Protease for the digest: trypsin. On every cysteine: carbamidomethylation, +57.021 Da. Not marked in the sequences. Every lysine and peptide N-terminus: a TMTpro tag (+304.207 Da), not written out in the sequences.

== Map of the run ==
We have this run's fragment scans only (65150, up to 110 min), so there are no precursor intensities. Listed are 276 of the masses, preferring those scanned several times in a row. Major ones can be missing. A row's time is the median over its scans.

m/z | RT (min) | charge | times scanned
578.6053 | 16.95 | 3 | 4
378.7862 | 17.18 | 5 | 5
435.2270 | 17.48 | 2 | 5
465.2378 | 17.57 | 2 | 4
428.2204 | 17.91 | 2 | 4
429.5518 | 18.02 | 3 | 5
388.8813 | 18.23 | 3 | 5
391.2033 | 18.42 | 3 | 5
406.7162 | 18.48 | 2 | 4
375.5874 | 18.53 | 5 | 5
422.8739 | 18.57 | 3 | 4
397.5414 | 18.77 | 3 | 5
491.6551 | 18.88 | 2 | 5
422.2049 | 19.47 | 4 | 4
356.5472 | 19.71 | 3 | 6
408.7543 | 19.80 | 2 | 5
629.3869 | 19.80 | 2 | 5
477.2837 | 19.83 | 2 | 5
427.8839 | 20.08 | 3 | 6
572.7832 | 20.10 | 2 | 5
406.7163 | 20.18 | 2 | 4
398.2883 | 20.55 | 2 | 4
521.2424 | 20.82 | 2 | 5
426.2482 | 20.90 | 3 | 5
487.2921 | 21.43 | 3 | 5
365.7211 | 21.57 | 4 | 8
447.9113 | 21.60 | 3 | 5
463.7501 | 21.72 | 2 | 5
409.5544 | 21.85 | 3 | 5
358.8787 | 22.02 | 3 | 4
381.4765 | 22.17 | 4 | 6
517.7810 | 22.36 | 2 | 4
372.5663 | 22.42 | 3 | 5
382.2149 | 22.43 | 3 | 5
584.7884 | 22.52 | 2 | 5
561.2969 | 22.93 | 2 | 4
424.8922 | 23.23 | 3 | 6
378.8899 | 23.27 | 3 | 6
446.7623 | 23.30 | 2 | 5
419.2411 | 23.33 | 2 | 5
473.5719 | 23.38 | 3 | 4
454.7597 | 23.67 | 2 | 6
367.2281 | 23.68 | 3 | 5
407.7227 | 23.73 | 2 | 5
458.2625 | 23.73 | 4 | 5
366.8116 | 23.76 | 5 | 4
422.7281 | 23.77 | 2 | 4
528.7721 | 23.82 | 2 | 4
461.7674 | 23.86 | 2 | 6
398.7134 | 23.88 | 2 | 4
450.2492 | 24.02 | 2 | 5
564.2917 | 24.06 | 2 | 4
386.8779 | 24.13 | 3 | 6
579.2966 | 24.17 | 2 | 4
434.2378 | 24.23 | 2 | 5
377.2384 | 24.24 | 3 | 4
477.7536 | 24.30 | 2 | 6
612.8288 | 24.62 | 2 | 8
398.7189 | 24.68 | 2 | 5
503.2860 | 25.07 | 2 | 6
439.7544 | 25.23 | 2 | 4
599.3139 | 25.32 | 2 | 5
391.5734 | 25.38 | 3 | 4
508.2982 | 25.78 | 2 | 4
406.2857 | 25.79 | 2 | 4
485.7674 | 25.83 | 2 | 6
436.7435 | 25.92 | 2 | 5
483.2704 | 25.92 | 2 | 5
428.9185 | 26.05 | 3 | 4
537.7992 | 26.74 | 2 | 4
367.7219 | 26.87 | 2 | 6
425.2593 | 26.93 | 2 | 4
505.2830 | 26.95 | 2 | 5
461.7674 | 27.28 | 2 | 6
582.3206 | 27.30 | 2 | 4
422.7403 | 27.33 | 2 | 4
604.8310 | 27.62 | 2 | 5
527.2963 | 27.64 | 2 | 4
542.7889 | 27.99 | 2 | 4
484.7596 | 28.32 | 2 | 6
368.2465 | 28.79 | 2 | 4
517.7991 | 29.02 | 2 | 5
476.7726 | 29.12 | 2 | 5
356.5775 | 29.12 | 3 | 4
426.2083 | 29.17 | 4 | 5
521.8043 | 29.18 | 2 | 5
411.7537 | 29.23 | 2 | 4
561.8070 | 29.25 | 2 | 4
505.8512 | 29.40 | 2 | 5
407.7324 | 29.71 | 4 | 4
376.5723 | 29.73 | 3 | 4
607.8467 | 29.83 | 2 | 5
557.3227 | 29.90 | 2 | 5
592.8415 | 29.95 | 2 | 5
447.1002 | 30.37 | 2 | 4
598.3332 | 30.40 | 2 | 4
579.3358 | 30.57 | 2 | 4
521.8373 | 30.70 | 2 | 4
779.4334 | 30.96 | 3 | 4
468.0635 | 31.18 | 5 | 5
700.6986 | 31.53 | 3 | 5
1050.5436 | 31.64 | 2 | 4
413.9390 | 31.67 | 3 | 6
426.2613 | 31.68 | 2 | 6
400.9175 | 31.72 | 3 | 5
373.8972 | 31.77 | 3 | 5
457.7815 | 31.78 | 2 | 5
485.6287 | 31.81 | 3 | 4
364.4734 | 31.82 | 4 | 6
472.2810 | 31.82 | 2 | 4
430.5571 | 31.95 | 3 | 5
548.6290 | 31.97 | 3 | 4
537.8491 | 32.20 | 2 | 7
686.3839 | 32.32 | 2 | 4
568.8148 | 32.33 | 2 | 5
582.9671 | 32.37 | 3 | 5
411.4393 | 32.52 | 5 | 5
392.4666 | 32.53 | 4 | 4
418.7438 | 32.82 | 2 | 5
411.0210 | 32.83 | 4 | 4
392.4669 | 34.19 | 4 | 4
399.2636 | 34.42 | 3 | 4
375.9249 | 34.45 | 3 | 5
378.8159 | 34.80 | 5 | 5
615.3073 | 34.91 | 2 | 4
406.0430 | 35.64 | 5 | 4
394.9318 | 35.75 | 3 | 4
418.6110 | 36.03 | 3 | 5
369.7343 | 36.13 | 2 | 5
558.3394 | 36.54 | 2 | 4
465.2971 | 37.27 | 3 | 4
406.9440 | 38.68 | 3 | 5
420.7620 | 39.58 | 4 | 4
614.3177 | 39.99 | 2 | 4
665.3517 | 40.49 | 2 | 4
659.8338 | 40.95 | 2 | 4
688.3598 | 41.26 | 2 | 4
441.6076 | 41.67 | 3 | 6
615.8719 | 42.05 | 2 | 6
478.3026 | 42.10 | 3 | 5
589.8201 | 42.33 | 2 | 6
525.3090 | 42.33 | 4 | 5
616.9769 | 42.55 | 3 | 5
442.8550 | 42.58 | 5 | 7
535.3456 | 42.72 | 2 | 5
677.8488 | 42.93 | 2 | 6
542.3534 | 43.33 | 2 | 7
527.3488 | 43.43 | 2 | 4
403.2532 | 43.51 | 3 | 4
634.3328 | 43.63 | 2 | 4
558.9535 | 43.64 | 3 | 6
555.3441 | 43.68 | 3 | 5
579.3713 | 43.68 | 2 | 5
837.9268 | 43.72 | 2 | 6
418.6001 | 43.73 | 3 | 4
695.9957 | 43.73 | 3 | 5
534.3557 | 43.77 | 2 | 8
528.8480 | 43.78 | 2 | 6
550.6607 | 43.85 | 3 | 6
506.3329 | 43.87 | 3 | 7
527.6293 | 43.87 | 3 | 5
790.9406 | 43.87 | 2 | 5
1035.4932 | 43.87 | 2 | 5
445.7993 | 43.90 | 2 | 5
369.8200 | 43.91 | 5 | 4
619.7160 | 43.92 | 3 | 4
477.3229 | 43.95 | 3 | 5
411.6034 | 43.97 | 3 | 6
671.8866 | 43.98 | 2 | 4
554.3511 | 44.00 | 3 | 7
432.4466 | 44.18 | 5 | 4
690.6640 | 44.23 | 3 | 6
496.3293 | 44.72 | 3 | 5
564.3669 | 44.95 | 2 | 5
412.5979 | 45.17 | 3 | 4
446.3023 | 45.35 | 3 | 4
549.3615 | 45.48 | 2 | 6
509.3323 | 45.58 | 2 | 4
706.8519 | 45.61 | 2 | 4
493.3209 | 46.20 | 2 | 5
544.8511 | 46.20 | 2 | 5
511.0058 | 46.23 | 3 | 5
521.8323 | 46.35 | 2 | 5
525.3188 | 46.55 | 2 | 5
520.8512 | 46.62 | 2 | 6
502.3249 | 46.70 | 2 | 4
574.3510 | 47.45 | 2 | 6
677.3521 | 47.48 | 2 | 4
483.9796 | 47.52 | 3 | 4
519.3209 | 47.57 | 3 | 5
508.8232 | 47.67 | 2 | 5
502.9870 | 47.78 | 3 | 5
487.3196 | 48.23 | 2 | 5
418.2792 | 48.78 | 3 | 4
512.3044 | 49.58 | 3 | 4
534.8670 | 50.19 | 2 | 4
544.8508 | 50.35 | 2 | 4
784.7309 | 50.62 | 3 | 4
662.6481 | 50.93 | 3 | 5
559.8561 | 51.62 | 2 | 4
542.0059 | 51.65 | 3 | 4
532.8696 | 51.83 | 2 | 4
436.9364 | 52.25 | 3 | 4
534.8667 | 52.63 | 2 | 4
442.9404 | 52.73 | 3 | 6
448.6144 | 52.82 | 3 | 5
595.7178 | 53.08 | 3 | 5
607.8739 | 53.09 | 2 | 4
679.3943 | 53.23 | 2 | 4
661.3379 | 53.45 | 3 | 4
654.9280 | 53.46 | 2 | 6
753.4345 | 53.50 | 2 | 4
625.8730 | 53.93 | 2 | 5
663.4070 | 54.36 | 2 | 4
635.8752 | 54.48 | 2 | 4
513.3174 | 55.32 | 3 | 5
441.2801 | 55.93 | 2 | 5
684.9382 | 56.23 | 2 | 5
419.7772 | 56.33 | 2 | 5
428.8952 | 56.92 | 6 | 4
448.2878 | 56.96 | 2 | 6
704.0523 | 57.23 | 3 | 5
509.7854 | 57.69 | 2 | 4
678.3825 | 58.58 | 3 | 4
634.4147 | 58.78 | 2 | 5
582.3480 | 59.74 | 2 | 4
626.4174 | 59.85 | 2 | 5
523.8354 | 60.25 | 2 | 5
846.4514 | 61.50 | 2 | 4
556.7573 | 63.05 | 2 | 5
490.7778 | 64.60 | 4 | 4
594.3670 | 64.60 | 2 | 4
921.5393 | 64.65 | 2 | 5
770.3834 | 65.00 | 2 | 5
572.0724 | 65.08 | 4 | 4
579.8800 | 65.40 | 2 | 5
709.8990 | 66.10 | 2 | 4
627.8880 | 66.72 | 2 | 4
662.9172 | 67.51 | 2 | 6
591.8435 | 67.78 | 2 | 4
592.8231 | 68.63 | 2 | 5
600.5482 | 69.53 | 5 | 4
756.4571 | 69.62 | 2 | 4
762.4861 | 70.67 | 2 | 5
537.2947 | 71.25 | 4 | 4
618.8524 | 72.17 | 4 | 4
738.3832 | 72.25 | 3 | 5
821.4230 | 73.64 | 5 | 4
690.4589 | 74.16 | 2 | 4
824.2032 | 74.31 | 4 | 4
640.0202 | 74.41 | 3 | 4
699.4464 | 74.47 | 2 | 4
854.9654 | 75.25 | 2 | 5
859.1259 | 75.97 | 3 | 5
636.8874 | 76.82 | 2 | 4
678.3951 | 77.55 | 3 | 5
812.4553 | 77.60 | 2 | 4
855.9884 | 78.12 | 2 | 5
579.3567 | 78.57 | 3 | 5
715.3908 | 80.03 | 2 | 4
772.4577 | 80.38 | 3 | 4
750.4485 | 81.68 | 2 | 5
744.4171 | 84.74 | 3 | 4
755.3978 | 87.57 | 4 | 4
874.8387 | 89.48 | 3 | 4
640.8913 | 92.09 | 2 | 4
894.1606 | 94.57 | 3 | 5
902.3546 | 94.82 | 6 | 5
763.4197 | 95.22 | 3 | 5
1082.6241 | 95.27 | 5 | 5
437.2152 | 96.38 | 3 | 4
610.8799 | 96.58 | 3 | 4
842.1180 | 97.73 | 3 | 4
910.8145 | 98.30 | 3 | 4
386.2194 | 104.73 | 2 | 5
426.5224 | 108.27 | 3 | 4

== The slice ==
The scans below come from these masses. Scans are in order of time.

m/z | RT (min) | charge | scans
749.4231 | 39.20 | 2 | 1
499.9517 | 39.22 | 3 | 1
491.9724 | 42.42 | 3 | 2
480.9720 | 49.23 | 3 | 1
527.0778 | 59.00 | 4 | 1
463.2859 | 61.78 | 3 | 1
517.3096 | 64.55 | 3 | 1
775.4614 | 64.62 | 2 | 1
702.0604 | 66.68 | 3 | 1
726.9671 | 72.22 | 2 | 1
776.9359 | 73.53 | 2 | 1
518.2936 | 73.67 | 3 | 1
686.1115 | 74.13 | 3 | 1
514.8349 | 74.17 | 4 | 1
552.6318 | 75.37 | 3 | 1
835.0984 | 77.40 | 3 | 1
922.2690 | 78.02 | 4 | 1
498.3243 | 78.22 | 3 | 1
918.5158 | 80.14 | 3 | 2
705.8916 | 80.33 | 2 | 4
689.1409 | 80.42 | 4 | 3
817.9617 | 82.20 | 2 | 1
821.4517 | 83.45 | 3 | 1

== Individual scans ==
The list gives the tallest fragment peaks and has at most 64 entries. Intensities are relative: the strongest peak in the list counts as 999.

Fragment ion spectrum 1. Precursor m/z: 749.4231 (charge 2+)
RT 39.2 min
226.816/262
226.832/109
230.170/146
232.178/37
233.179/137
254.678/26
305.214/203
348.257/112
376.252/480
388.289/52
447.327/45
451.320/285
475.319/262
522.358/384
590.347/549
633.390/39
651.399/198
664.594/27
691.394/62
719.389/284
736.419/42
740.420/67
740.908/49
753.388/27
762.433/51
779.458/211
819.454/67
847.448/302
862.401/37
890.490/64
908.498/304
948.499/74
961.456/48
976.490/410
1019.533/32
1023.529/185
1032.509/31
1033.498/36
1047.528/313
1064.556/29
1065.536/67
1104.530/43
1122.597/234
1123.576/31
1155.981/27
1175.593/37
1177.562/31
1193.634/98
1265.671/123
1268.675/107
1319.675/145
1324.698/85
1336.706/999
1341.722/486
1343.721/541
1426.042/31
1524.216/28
Peak annotations:
* 305.214 = tag ion
* 348.257 = a1
* 376.252 = b1
* 447.327 = a2
* 451.320 = y1
* 475.319 = b2
* 522.358 = y2
* 590.347 = b3
* 633.390 = y3-H2O
* 651.399 = y3
* 691.394 = a4
* 719.389 = b4
* 740.420 = prec-H2O++
* 740.908 = prec-NH3++
* 762.433 = y4-NH3
* 779.458 = y4
* 819.454 = a5
* 847.448 = b5
* 890.490 = y5-H2O
* 908.498 = y5
* 948.499 = a6
* 976.490 = b6
* 1019.533 = a7
* 1023.529 = y6
* 1047.528 = b7
* 1122.597 = y7
Peptide call: AVDEQEAK (high)

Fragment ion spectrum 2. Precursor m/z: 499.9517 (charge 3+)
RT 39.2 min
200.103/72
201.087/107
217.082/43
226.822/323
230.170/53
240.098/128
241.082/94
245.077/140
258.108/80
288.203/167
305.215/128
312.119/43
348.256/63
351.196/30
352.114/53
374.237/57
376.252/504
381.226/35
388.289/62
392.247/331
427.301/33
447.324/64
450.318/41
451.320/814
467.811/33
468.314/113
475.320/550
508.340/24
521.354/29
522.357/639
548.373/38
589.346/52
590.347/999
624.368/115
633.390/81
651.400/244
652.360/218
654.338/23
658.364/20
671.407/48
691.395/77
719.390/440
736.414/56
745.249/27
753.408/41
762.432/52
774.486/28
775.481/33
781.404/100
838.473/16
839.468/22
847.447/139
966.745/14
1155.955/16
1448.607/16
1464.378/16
Same neutral mass as scan 1, in a different charge state and at about the same time. The peaks in common include that scan's b1, b2, b3, b4, b5, y1, y2 and y3.
Peak annotations:
* 201.087 = internal EA
* 217.082 = internal DE-CO
* 240.098 = internal EQ-H2O
* 245.077 = internal DE
* 258.108 = internal EQ
* 305.215 = tag ion
* 348.256 = a1
* 376.252 = b1
* 381.226 = y4-H2O++
* 447.324 = a2
* 451.320 = y1
* 475.320 = b2
* 522.357 = y2
* 590.347 = b3
* 633.390 = y3-H2O
* 651.400 = y3
* 691.395 = a4
* 719.390 = b4
* 762.432 = y4-NH3
* 847.447 = b5
Peptide call: AVDEQEAK (high)

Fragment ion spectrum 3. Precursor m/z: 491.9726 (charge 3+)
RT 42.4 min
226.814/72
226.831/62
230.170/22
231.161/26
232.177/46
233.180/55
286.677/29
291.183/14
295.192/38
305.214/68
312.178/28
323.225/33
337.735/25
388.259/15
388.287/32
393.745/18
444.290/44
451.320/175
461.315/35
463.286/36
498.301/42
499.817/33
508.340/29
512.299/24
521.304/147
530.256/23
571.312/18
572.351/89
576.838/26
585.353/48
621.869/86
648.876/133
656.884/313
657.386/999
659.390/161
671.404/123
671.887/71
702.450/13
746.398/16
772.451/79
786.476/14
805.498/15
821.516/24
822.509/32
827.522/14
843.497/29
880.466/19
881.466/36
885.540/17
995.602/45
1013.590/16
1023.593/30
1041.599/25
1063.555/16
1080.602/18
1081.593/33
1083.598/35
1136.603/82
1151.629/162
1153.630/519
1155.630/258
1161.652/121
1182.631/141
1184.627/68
Peak annotations:
* 231.161 = b1++
* 286.677 = b2-NH3++
* 295.192 = b2++
* 305.214 = tag ion
* 393.745 = b4-NH3++
* 451.320 = y1
* 461.315 = b1
* 498.301 = y6-H2O++
* 512.299 = b6++
* 572.351 = b2-NH3
* 671.404 = y3
* 702.450 = b3
* 772.451 = y4
* 786.476 = b4-NH3
* 843.497 = b5-NH3
* 885.540 = y5
* 995.602 = a6
* 1013.590 = y6
* 1023.593 = b6
Peptide call: RQLTGYK (high)

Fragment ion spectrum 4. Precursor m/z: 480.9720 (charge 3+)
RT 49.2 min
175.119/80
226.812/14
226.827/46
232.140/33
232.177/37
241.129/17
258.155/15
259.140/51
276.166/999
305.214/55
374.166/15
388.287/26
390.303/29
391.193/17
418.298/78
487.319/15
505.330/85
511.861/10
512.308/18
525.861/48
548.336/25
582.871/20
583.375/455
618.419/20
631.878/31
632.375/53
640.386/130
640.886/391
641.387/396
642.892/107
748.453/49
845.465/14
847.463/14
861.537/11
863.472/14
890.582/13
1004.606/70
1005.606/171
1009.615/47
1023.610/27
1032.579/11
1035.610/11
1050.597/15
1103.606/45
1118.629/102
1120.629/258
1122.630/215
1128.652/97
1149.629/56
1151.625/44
Peak annotations:
* 175.119 = y1
* 258.155 = y2-H2O
* 259.140 = y2-NH3
* 276.166 = y2
* 305.214 = tag ion
* 374.166 = y3-NH3
* 390.303 = a1
* 391.193 = y3
* 418.298 = b1
* 487.319 = b2-H2O
* 505.330 = b2
* 512.308 = y6++
* 525.861 = b4++
* 548.336 = internal KD
* 583.375 = b5++
* 618.419 = b3
* 748.453 = internal SIKD
* 1005.606 = y6-H2O
* 1023.610 = y6
Peptide call: ISIKDTR (high)

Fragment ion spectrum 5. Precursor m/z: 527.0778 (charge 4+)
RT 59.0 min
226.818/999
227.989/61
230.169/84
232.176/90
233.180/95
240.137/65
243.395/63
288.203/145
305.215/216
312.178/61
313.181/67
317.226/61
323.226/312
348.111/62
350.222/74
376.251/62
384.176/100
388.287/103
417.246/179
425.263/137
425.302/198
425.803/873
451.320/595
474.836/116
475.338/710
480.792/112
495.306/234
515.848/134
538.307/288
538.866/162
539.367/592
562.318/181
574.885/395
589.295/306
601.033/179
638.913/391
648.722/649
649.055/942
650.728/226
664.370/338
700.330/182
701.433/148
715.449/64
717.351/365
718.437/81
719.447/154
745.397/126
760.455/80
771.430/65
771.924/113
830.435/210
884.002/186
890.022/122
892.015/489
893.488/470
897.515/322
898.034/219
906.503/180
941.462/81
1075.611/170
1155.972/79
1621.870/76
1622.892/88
Peak annotations: -
Peptide call: not identified

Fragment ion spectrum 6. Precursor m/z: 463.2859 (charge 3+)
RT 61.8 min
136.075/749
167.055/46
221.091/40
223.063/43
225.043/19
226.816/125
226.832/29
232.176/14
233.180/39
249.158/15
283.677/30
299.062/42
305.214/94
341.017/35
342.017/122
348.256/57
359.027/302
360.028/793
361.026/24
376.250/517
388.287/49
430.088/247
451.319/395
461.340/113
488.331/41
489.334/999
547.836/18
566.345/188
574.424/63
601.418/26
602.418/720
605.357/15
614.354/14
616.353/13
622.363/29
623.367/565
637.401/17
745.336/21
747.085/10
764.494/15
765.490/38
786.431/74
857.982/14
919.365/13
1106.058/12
Peak annotations:
* 136.075 = imm Y
* 221.091 = internal YG
* 283.677 = y2++
* 305.214 = tag ion
* 348.256 = a1
* 376.250 = b1
* 451.319 = y1
* 461.340 = a2
* 489.334 = b2
* 566.345 = y2
* 574.424 = a3
* 602.418 = b3
* 605.357 = y3-H2O
* 623.367 = y3
* 786.431 = y4
Peptide call: AILYGDK (high)

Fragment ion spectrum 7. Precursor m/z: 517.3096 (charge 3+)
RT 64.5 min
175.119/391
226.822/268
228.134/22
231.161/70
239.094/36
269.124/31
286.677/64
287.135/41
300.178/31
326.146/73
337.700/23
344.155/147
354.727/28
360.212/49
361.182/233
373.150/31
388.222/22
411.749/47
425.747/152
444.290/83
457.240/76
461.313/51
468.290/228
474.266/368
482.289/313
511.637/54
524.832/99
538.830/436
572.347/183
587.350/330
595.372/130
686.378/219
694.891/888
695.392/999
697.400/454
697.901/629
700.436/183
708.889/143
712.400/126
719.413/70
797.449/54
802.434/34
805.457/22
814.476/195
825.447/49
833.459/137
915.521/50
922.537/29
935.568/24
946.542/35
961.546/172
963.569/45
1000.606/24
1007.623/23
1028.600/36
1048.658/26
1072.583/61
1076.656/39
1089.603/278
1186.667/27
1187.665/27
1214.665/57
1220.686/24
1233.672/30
Peak annotations:
* 175.119 = y1
* 228.134 = internal NL
* 231.161 = b1++
* 286.677 = b2-NH3++
* 287.135 = y2-NH3
* 344.155 = y3-NH3
* 360.212 = b3-NH3++
* 361.182 = y3
* 425.747 = b4++
* 457.240 = y4-NH3
* 461.313 = b1
* 474.266 = y4
* 482.289 = b5++
* 511.637 = prec-NH3+++
* 538.830 = b6++
* 572.347 = b2-NH3
* 587.350 = y5
* 595.372 = b7++
* 700.436 = y6
* 719.413 = b3-NH3
* 797.449 = y7-NH3
* 814.476 = y7
* 833.459 = b4-NH3
* 935.568 = a5
* 946.542 = b5-NH3
* 961.546 = y8
* 963.569 = b5
* 1048.658 = a6
* 1072.583 = y9-NH3
* 1076.656 = b6
* 1089.603 = y9
Peptide call: RQFNLLIGER (high)

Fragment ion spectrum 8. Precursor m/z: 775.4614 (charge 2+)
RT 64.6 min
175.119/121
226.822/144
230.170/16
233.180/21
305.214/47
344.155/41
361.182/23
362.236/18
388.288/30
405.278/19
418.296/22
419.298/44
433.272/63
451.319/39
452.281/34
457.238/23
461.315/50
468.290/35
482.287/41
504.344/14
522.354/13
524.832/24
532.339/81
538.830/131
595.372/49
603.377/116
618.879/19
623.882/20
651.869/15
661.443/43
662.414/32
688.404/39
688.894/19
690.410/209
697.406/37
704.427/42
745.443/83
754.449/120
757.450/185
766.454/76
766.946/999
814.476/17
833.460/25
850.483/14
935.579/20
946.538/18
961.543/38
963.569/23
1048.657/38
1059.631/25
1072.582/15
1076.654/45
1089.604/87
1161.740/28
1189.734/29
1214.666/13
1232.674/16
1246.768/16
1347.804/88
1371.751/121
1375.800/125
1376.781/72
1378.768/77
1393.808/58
The same neutral mass as scan 7, in a different charge state and at about the same time. Shared peaks include that scan's b6, b6++, b7++, y1, y3, y7, y8 and y9.
Peak annotations:
* 175.119 = y1
* 305.214 = tag ion
* 344.155 = y3-NH3
* 361.182 = y3
* 457.238 = y4-NH3
* 461.315 = b1
* 482.287 = b5++
* 538.830 = b6++
* 595.372 = b7++
* 623.882 = b8++
* 688.404 = b9++
* 766.454 = prec-H2O++
* 766.946 = prec-NH3++
* 814.476 = y7
* 833.460 = b4-NH3
* 850.483 = b4
* 935.579 = a5
* 946.538 = b5-NH3
* 961.543 = y8
* 963.569 = b5
* 1048.657 = a6
* 1059.631 = b6-NH3
* 1072.582 = y9-NH3
* 1076.654 = b6
* 1089.604 = y9
* 1161.740 = a7
* 1189.734 = b7
* 1246.768 = b8
* 1347.804 = a9
* 1375.800 = b9
Peptide call: RQFNLLIGER (high)

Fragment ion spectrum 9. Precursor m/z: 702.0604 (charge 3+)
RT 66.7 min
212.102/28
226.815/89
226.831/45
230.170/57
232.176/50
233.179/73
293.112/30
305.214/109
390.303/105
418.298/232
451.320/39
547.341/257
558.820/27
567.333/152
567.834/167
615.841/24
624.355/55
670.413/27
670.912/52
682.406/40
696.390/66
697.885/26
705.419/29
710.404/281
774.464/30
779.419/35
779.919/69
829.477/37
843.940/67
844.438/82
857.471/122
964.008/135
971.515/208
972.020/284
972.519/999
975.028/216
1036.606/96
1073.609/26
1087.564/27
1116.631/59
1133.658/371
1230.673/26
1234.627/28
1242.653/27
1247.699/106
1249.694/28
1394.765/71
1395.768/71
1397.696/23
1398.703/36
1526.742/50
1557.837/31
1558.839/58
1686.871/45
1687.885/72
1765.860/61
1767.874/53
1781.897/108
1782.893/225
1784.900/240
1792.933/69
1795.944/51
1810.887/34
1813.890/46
Peak annotations:
* 212.102 = internal PGG
* 305.214 = tag ion
* 390.303 = a1
* 418.298 = b1
* 547.341 = b2
* 558.820 = y8-NH3++
* 567.333 = y8++
* 567.834 = y8++ isotope
* 615.841 = y9-NH3++
* 624.355 = y9++
* 682.406 = a3
* 696.390 = prec-NH3+++
* 697.885 = y10++
* 705.419 = y3-NH3
* 710.404 = b3
* 779.419 = y11++
* 829.477 = a4
* 843.940 = y12++
* 844.438 = y12++ isotope
* 857.471 = b4
* 971.515 = b5
* 1036.606 = y7
* 1116.631 = y8-NH3
* 1133.658 = y8
* 1230.673 = y9-NH3
* 1247.699 = y9
* 1394.765 = y10
* 1395.768 = y10 isotope
* 1557.837 = y11
* 1686.871 = y12
* 1687.885 = y12 isotope
Peptide call: IEYFNPGGSIKDR (high)

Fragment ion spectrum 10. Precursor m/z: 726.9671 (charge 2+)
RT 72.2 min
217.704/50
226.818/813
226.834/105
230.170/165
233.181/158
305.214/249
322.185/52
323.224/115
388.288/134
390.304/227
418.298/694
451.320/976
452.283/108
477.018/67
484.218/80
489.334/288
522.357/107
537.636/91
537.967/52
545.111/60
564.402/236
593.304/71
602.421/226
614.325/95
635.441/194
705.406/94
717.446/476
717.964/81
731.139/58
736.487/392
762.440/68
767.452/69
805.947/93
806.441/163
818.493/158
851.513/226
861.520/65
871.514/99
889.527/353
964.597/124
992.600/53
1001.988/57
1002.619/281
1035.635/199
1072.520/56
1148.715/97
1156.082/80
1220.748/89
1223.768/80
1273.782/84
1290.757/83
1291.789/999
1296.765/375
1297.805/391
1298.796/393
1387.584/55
Peak annotations:
* 305.214 = tag ion
* 390.304 = a1
* 418.298 = b1
* 451.320 = y1
* 489.334 = b2
* 564.402 = y2
* 602.421 = b3
* 635.441 = y3
* 717.446 = b4
* 717.964 = prec-H2O++
* 736.487 = y4
* 818.493 = b5
* 851.513 = y5
* 871.514 = b6-H2O
* 889.527 = b6
* 964.597 = y6
* 1002.619 = b7
* 1035.635 = y7
Peptide call: LALDTAIK (high)

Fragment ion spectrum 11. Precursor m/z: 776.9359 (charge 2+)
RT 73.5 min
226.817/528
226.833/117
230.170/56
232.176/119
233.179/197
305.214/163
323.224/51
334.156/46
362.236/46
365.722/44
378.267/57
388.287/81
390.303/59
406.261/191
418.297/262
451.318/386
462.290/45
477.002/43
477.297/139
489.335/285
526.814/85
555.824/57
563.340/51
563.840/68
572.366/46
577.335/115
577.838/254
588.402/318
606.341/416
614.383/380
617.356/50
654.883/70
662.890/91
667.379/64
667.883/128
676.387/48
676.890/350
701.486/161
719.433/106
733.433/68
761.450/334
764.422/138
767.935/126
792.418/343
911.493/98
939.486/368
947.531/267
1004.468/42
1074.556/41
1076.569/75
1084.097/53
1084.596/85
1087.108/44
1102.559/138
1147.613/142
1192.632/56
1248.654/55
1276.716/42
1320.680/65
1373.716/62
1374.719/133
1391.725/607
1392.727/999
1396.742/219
Peak annotations:
* 305.214 = tag ion
* 378.267 = a1
* 406.261 = b1
* 451.318 = y1
* 477.297 = b2
* 606.341 = b3
* 614.383 = y2
* 761.450 = y3
* 764.422 = a4
* 767.935 = prec-H2O++
* 792.418 = b4
* 911.493 = a5
* 939.486 = b5
* 947.531 = y4
* 1074.556 = a6
* 1076.569 = y5
* 1102.559 = b6
* 1147.613 = y6
Peptide call: TAEWFYK (high)

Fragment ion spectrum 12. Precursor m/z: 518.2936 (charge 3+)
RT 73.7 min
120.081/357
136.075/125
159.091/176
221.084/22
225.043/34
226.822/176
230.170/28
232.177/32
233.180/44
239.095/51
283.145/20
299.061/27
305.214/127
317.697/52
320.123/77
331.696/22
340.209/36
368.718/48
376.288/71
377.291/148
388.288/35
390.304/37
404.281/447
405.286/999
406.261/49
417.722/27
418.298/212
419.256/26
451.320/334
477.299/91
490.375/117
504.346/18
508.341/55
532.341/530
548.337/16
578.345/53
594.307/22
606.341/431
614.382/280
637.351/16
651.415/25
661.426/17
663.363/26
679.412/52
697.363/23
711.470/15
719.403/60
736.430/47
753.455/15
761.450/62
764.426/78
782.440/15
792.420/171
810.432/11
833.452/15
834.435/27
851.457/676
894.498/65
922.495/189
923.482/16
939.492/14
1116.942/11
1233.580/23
The same neutral mass as scan 11, in a different charge state and at about the same time. Shared peaks include scan 11's b1, b2, b3, b4, b5, y1, y2 and y3.
Peak annotations:
* 120.081 = imm F
* 136.075 = imm Y
* 159.091 = imm W
* 305.214 = tag ion
* 406.261 = b1
* 451.320 = y1
* 477.299 = b2
* 578.345 = a3
* 606.341 = b3
* 614.382 = y2
* 761.450 = y3
* 764.426 = a4
* 792.420 = b4
* 939.492 = b5
Peptide call: TAEWFYK (high)

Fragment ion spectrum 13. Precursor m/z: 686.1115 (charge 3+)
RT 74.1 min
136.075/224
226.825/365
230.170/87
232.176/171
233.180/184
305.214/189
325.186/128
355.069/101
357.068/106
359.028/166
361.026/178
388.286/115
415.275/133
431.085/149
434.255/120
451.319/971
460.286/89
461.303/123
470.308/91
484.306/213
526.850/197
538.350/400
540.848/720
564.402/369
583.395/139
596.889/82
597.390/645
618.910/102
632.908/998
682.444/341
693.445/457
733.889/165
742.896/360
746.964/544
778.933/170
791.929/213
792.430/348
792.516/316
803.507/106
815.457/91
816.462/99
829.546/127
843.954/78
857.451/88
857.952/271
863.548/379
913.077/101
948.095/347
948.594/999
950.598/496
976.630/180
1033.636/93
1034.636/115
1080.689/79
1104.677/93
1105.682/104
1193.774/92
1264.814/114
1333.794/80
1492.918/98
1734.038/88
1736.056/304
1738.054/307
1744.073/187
Peak annotations:
* 305.214 = tag ion
* 434.255 = b1
* 451.319 = y1
* 484.306 = b3++
* 540.848 = b4++
* 564.402 = y2
* 597.390 = b5++
* 632.908 = b6++
* 682.444 = b7++
* 693.445 = y3
* 746.964 = b8++
* 792.516 = y4
* 803.507 = b9++
* 863.548 = y5
* 976.630 = y6
* 1080.689 = b4
* 1193.774 = b5
* 1264.814 = b6
* 1492.918 = b8
Peptide call: EKTLLAVEIK (high)

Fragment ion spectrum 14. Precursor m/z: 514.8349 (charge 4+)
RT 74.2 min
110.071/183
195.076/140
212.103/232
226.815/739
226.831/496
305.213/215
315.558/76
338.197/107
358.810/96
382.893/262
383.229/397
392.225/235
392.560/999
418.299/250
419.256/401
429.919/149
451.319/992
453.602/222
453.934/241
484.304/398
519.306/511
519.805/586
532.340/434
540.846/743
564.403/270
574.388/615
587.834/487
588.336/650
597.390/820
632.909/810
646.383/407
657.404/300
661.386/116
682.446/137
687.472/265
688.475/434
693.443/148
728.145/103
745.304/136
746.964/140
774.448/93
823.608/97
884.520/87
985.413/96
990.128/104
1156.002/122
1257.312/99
Same neutral mass as scan 13, at another charge and at about the same time. Shared peaks include that scan's b4++, b5++, b6++, b7++, b8++, y1, y2 and y3.
Peak annotations:
* 305.213 = tag ion
* 451.319 = y1
* 484.304 = b3++
* 532.340 = b4-NH3++
* 540.846 = b4++
* 564.403 = y2
* 597.390 = b5++
* 632.909 = b6++
* 682.446 = b7++
* 693.443 = y3
* 746.964 = b8++
Peptide call: EKTLLAVEIK (high)

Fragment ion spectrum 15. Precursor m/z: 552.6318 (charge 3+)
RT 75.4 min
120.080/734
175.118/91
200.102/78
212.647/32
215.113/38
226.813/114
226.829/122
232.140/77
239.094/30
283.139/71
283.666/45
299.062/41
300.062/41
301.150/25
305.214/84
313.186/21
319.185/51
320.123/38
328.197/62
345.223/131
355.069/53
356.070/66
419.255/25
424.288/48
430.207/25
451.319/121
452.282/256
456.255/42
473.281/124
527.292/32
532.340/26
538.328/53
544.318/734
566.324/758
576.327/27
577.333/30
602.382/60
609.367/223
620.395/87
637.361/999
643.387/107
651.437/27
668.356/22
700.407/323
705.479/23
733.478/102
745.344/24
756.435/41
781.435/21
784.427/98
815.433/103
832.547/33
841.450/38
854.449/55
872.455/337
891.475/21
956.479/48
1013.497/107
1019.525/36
Peak annotations:
* 120.080 = imm F
* 175.118 = y1
* 200.102 = internal AQ
* 215.113 = y2-NH3
* 232.140 = y2
* 305.214 = tag ion
* 313.186 = internal AQL
* 320.123 = internal FGD
* 328.197 = y3-NH3
* 345.223 = y3
* 424.288 = a1
* 452.282 = b1
* 456.255 = y4-NH3
* 473.281 = y4
* 527.292 = y5-NH3
* 538.328 = a2
* 544.318 = y5
* 566.324 = b2
* 609.367 = a3
* 637.361 = b3
* 643.387 = y6
* 700.407 = y7
* 756.435 = a4
* 784.427 = b4
* 815.433 = y8
* 841.450 = b5
* 854.449 = y9-H2O
* 872.455 = y9
* 956.479 = b6
* 1013.497 = b7
* 1019.525 = y10
Peptide call: FNAFGDGVAQLGR (high)

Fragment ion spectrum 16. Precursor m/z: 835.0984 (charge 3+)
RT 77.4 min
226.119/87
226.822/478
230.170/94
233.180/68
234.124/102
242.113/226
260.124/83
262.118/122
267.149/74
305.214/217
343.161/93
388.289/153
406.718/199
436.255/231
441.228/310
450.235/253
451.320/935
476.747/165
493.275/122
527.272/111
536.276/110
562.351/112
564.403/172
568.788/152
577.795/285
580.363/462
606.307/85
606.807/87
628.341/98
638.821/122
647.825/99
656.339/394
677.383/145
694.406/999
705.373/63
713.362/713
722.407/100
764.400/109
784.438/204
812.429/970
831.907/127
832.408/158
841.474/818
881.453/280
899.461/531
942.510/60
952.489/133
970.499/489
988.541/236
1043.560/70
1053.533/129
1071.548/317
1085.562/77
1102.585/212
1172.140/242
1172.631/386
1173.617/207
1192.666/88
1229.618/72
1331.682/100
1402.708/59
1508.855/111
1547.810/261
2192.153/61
Peak annotations:
* 234.124 = internal NF-CO
* 242.113 = internal SAT-H2O
* 260.124 = internal SAT
* 262.118 = internal NF
* 305.214 = tag ion
* 436.255 = b1
* 451.320 = y1
* 493.275 = b2
* 562.351 = y2-H2O
* 580.363 = y2
* 628.341 = a3
* 656.339 = b3
* 677.383 = y3-NH3
* 694.406 = y3
* 713.362 = b4
* 784.438 = a5
* 812.429 = b5
* 841.474 = y4
* 881.453 = b6-H2O
* 899.461 = b6
* 942.510 = a7
* 952.489 = b7-H2O
* 970.499 = b7
* 988.541 = y5
* 1053.533 = b8-H2O
* 1071.548 = b8
* 1085.562 = y6-NH3
* 1102.585 = y6
* 1173.617 = y7
* 1229.618 = b10
* 1331.682 = y9
Peptide call: MGYGVSATTGTANFFNEK (high)

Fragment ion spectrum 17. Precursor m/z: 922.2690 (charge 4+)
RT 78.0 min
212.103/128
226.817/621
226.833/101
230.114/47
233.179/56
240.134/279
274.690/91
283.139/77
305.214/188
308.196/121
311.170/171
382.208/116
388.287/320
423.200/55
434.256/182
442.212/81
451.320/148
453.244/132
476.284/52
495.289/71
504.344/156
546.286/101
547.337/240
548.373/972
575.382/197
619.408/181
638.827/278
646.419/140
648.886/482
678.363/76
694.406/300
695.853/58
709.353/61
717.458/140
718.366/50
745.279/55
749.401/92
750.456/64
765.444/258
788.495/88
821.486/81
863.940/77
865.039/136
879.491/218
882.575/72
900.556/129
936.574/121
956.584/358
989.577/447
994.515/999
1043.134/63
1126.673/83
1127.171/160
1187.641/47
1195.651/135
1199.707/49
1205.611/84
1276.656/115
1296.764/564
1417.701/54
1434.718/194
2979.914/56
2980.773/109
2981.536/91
Peak annotations:
* 212.103 = internal PN
* 230.114 = internal AGT
* 240.134 = internal PAA
* 274.690 = y2++
* 283.139 = internal PNA
* 305.214 = tag ion
* 308.196 = internal PPI
* 311.170 = internal PAAA
* 382.208 = internal PAAAA
* 434.256 = b1
* 442.212 = internal PAAMA
* 451.320 = y1
* 453.244 = internal PAAAAA
* 476.284 = internal PPIPA
* 495.289 = y7++
* 504.344 = internal AK
* 547.337 = b2
* 548.373 = y2
* 575.382 = internal AAK
* 619.408 = y3
* 646.419 = internal AAAK
* 648.886 = y10++
* 694.406 = b3
* 750.456 = y4
* 765.444 = b4
* 821.486 = y5
* 865.039 = y11++
* 879.491 = b5
* 900.556 = y12++
* 989.577 = y7
* 994.515 = b6
* 1126.673 = y18++
* 1127.171 = y18++ isotope
* 1195.651 = b19++
* 1199.707 = y9
* 1205.611 = b8
* 1276.656 = b9
* 1296.764 = y10
* 1417.701 = b11-NH3
* 1434.718 = b11
Peptide call: EIFANDPNAGTPAAAAAAKPPIPAAMAPK (high)

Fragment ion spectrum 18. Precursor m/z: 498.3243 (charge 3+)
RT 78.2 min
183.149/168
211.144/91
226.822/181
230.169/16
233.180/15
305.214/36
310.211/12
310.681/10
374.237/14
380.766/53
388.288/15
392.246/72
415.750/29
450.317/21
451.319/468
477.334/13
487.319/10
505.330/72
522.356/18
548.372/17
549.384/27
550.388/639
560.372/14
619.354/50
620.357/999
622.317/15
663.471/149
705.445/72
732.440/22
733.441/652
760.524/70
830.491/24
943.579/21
Peak annotations:
* 183.149 = internal LP-CO
* 211.144 = internal LP
* 305.214 = tag ion
* 310.211 = internal PIV
* 380.766 = y4++
* 392.246 = b1
* 451.319 = y1
* 477.334 = a2
* 487.319 = b2-H2O
* 505.330 = b2
* 550.388 = y2
* 620.357 = b3
* 663.471 = y3
* 705.445 = a4
* 733.441 = b4
* 760.524 = y4
* 830.491 = b5
* 943.579 = b6
Peptide call: SIDLPIVK (high)

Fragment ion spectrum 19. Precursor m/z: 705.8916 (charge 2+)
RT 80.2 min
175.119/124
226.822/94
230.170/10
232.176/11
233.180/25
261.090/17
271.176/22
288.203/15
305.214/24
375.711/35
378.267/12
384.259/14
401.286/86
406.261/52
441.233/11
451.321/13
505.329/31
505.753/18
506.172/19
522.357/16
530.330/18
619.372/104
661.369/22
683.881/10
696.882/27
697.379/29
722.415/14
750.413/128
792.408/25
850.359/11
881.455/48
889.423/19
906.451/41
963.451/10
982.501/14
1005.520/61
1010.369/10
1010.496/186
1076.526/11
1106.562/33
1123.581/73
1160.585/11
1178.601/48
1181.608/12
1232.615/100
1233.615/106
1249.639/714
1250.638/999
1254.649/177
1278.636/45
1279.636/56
Peak annotations:
* 175.119 = y1
* 271.176 = y2-NH3
* 288.203 = y2
* 305.214 = tag ion
* 378.267 = a1
* 384.259 = y3-NH3
* 401.286 = y3
* 406.261 = b1
* 505.329 = b2
* 506.172 = internal NMME
* 530.330 = y4
* 619.372 = b3
* 661.369 = y5
* 696.882 = prec-H2O++
* 697.379 = prec-NH3++
* 722.415 = a4
* 750.413 = b4
* 792.408 = y6
* 881.455 = b5
* 889.423 = y7-NH3
* 906.451 = y7
* 982.501 = a6
* 1005.520 = y8
* 1010.496 = b6
* 1106.562 = b7-NH3
* 1123.581 = b7
Peptide call: TVNMMELIR (high)

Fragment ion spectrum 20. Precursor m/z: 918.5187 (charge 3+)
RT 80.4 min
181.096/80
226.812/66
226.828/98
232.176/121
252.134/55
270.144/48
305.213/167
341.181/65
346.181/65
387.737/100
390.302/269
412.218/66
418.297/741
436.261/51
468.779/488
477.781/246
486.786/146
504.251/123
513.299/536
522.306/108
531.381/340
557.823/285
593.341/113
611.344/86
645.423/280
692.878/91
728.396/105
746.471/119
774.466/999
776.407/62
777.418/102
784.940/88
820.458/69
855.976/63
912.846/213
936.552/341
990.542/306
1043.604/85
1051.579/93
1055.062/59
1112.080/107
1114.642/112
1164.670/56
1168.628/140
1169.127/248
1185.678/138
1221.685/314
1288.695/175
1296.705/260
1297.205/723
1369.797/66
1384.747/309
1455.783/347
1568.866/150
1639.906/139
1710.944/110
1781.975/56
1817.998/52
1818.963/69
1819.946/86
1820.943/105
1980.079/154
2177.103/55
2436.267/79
Peak annotations:
* 252.134 = internal PTA-H2O
* 270.144 = internal PTA
* 305.213 = tag ion
* 341.181 = internal PTAA
* 346.181 = y3
* 390.302 = a1
* 412.218 = internal PTAAA
* 418.297 = b1
* 468.779 = y6++
* 504.251 = y5
* 531.381 = b2
* 611.344 = y9++
* 645.423 = b3
* 692.878 = y10++
* 728.396 = y11++
* 746.471 = a4
* 774.466 = b4
* 784.940 = y12++
* 820.458 = y13++
* 855.976 = y14++
* 912.846 = prec-NH3+++
* 936.552 = y6
* 990.542 = y17++
* 1043.604 = b7
* 1051.579 = y7
* 1055.062 = y18++
* 1112.080 = y19++
* 1114.642 = b8
* 1164.670 = y8
* 1168.628 = y20++
* 1169.127 = y20++ isotope
* 1185.678 = b9
* 1221.685 = y9
* 1369.797 = b11
* 1384.747 = y10
* 1455.783 = y11
* 1568.866 = y12
* 1639.906 = y13
* 1710.944 = y14
* 1781.975 = y15
* 1817.998 = b15
* 1980.079 = y17
Peptide call: IINEPTAAALAYGLDKGTGNR (high)

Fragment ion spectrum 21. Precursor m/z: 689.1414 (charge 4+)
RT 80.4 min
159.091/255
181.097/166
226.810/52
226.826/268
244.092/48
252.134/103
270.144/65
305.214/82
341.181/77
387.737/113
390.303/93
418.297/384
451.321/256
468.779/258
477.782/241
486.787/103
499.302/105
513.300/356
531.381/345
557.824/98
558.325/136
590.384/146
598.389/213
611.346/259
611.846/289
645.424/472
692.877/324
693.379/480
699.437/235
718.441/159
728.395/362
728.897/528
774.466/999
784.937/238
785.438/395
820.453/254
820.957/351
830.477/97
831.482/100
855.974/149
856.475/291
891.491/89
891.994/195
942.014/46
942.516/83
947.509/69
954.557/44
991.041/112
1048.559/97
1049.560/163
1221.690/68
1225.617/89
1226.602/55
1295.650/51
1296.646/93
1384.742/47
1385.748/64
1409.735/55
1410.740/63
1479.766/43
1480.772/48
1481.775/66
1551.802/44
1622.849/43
The same neutral mass as scan 20, at another charge and at about the same time. Shared peaks include scan 20's y9, y9++, y10, y10++, y11++, y12++, y13++ and y14++.
Peak annotations:
* 252.134 = internal PTA-H2O
* 270.144 = internal PTA
* 305.214 = tag ion
* 341.181 = internal PTAA
* 390.303 = a1
* 418.297 = b1
* 468.779 = y6++
* 531.381 = b2
* 611.346 = y9++
* 611.846 = y9++ isotope
* 645.424 = b3
* 692.877 = y10++
* 693.379 = y10++ isotope
* 718.441 = internal GLDK
* 728.395 = y11++
* 728.897 = y11++ isotope
* 774.466 = b4
* 784.937 = y12++
* 785.438 = y12++ isotope
* 820.453 = y13++
* 820.957 = y13++ isotope
* 855.974 = y14++
* 856.475 = y14++ isotope
* 891.491 = y15++
* 942.014 = y16++
* 942.516 = y16++ isotope
* 954.557 = b6-H2O
* 1221.690 = y9
* 1384.742 = y10
* 1385.748 = y10 isotope
Peptide call: IINEPTAAALAYGLDKGTGNR (high)

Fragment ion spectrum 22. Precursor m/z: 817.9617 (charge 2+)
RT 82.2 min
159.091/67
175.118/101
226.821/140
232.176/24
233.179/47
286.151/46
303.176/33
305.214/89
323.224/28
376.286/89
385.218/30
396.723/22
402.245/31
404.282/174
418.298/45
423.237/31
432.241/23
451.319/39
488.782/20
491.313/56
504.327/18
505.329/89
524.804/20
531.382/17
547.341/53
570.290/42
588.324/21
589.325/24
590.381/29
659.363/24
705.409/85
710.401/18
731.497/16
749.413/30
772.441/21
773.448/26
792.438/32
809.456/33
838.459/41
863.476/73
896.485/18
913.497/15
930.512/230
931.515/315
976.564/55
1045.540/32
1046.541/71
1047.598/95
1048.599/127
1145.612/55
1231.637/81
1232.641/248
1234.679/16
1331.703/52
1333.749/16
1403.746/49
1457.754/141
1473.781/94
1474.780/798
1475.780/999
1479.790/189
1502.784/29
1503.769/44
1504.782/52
Peak annotations:
* 159.091 = imm W
* 175.118 = y1
* 286.151 = y2-NH3
* 303.176 = y2
* 305.214 = tag ion
* 376.286 = a1
* 385.218 = y3-NH3
* 402.245 = y3
* 404.282 = b1
* 491.313 = b2
* 588.324 = y4
* 590.381 = b3
* 659.363 = y5
* 705.409 = b4
* 772.441 = y6
* 792.438 = b5
* 863.476 = b6
* 930.512 = y8
* 976.564 = b7
* 1045.540 = y9
* 1047.598 = b8
* 1231.637 = y11
Peptide call: VSVDSALAWVQR (high)

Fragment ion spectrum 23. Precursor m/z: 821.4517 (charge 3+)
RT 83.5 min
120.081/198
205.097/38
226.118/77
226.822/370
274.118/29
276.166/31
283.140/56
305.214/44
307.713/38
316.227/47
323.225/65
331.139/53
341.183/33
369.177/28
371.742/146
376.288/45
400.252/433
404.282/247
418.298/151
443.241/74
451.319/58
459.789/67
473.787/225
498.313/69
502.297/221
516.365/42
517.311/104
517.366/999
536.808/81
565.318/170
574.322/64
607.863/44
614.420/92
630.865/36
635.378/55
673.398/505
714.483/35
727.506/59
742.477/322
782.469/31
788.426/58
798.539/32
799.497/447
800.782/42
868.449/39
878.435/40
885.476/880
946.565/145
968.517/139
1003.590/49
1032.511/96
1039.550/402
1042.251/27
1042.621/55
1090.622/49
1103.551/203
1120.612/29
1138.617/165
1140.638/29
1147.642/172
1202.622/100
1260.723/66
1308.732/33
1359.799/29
Peak annotations:
* 120.081 = imm F
* 205.097 = internal GF
* 226.118 = internal PQ
* 276.166 = y2
* 283.140 = internal PQG
* 305.214 = tag ion
* 369.177 = internal PDGV
* 376.288 = a1
* 404.282 = b1
* 443.241 = y8++
* 517.311 = y4
* 517.366 = b2
* 614.420 = b3
* 673.398 = y6
* 714.483 = a4
* 742.477 = b4
* 782.469 = b5-NH3
* 788.426 = y7
* 799.497 = b5
* 868.449 = y8-NH3
* 885.476 = y8
* 946.565 = b6
* 968.517 = y9-CH4SO
* 1003.590 = b7
* 1032.511 = y9
* 1039.550 = y10-CH4SO
* 1090.622 = b8
* 1103.551 = y10
* 1138.617 = y11-CH4SO
* 1147.642 = b9
* 1202.622 = y11
* 1260.723 = b10
* 1308.732 = y13-CH4SO
* 1359.799 = b11
Peptide call: VLPQGFGSGLVAM[Oxidation]PDGVLQTR (high)

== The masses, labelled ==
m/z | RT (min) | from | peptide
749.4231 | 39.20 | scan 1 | AVDEQEAK
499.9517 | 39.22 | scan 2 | AVDEQEAK
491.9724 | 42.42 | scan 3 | RQLTGYK
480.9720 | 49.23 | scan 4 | ISIKDTR
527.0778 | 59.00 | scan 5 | unlabelled
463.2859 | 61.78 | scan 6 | AILYGDK
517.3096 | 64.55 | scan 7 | RQFNLLIGER
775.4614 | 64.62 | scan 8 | RQFNLLIGER
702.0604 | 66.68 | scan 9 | IEYFNPGGSIKDR
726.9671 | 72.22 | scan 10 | LALDTAIK
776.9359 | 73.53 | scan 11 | TAEWFYK
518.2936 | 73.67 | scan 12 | TAEWFYK
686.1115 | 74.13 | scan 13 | EKTLLAVEIK
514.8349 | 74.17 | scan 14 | EKTLLAVEIK
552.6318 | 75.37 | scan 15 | FNAFGDGVAQLGR
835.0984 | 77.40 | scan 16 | MGYGVSATTGTANFFNEK
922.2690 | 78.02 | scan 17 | EIFANDPNAGTPAAAAAAKPPIPAAMAPK
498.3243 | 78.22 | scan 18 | SIDLPIVK
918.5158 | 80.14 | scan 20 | IINEPTAAALAYGLDKGTGNR
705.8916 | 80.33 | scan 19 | TVNMMELIR
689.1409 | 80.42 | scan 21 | IINEPTAAALAYGLDKGTGNR
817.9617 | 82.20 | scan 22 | VSVDSALAWVQR
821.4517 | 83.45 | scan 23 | VLPQGFGSGLVAM[Oxidation]PDGVLQTR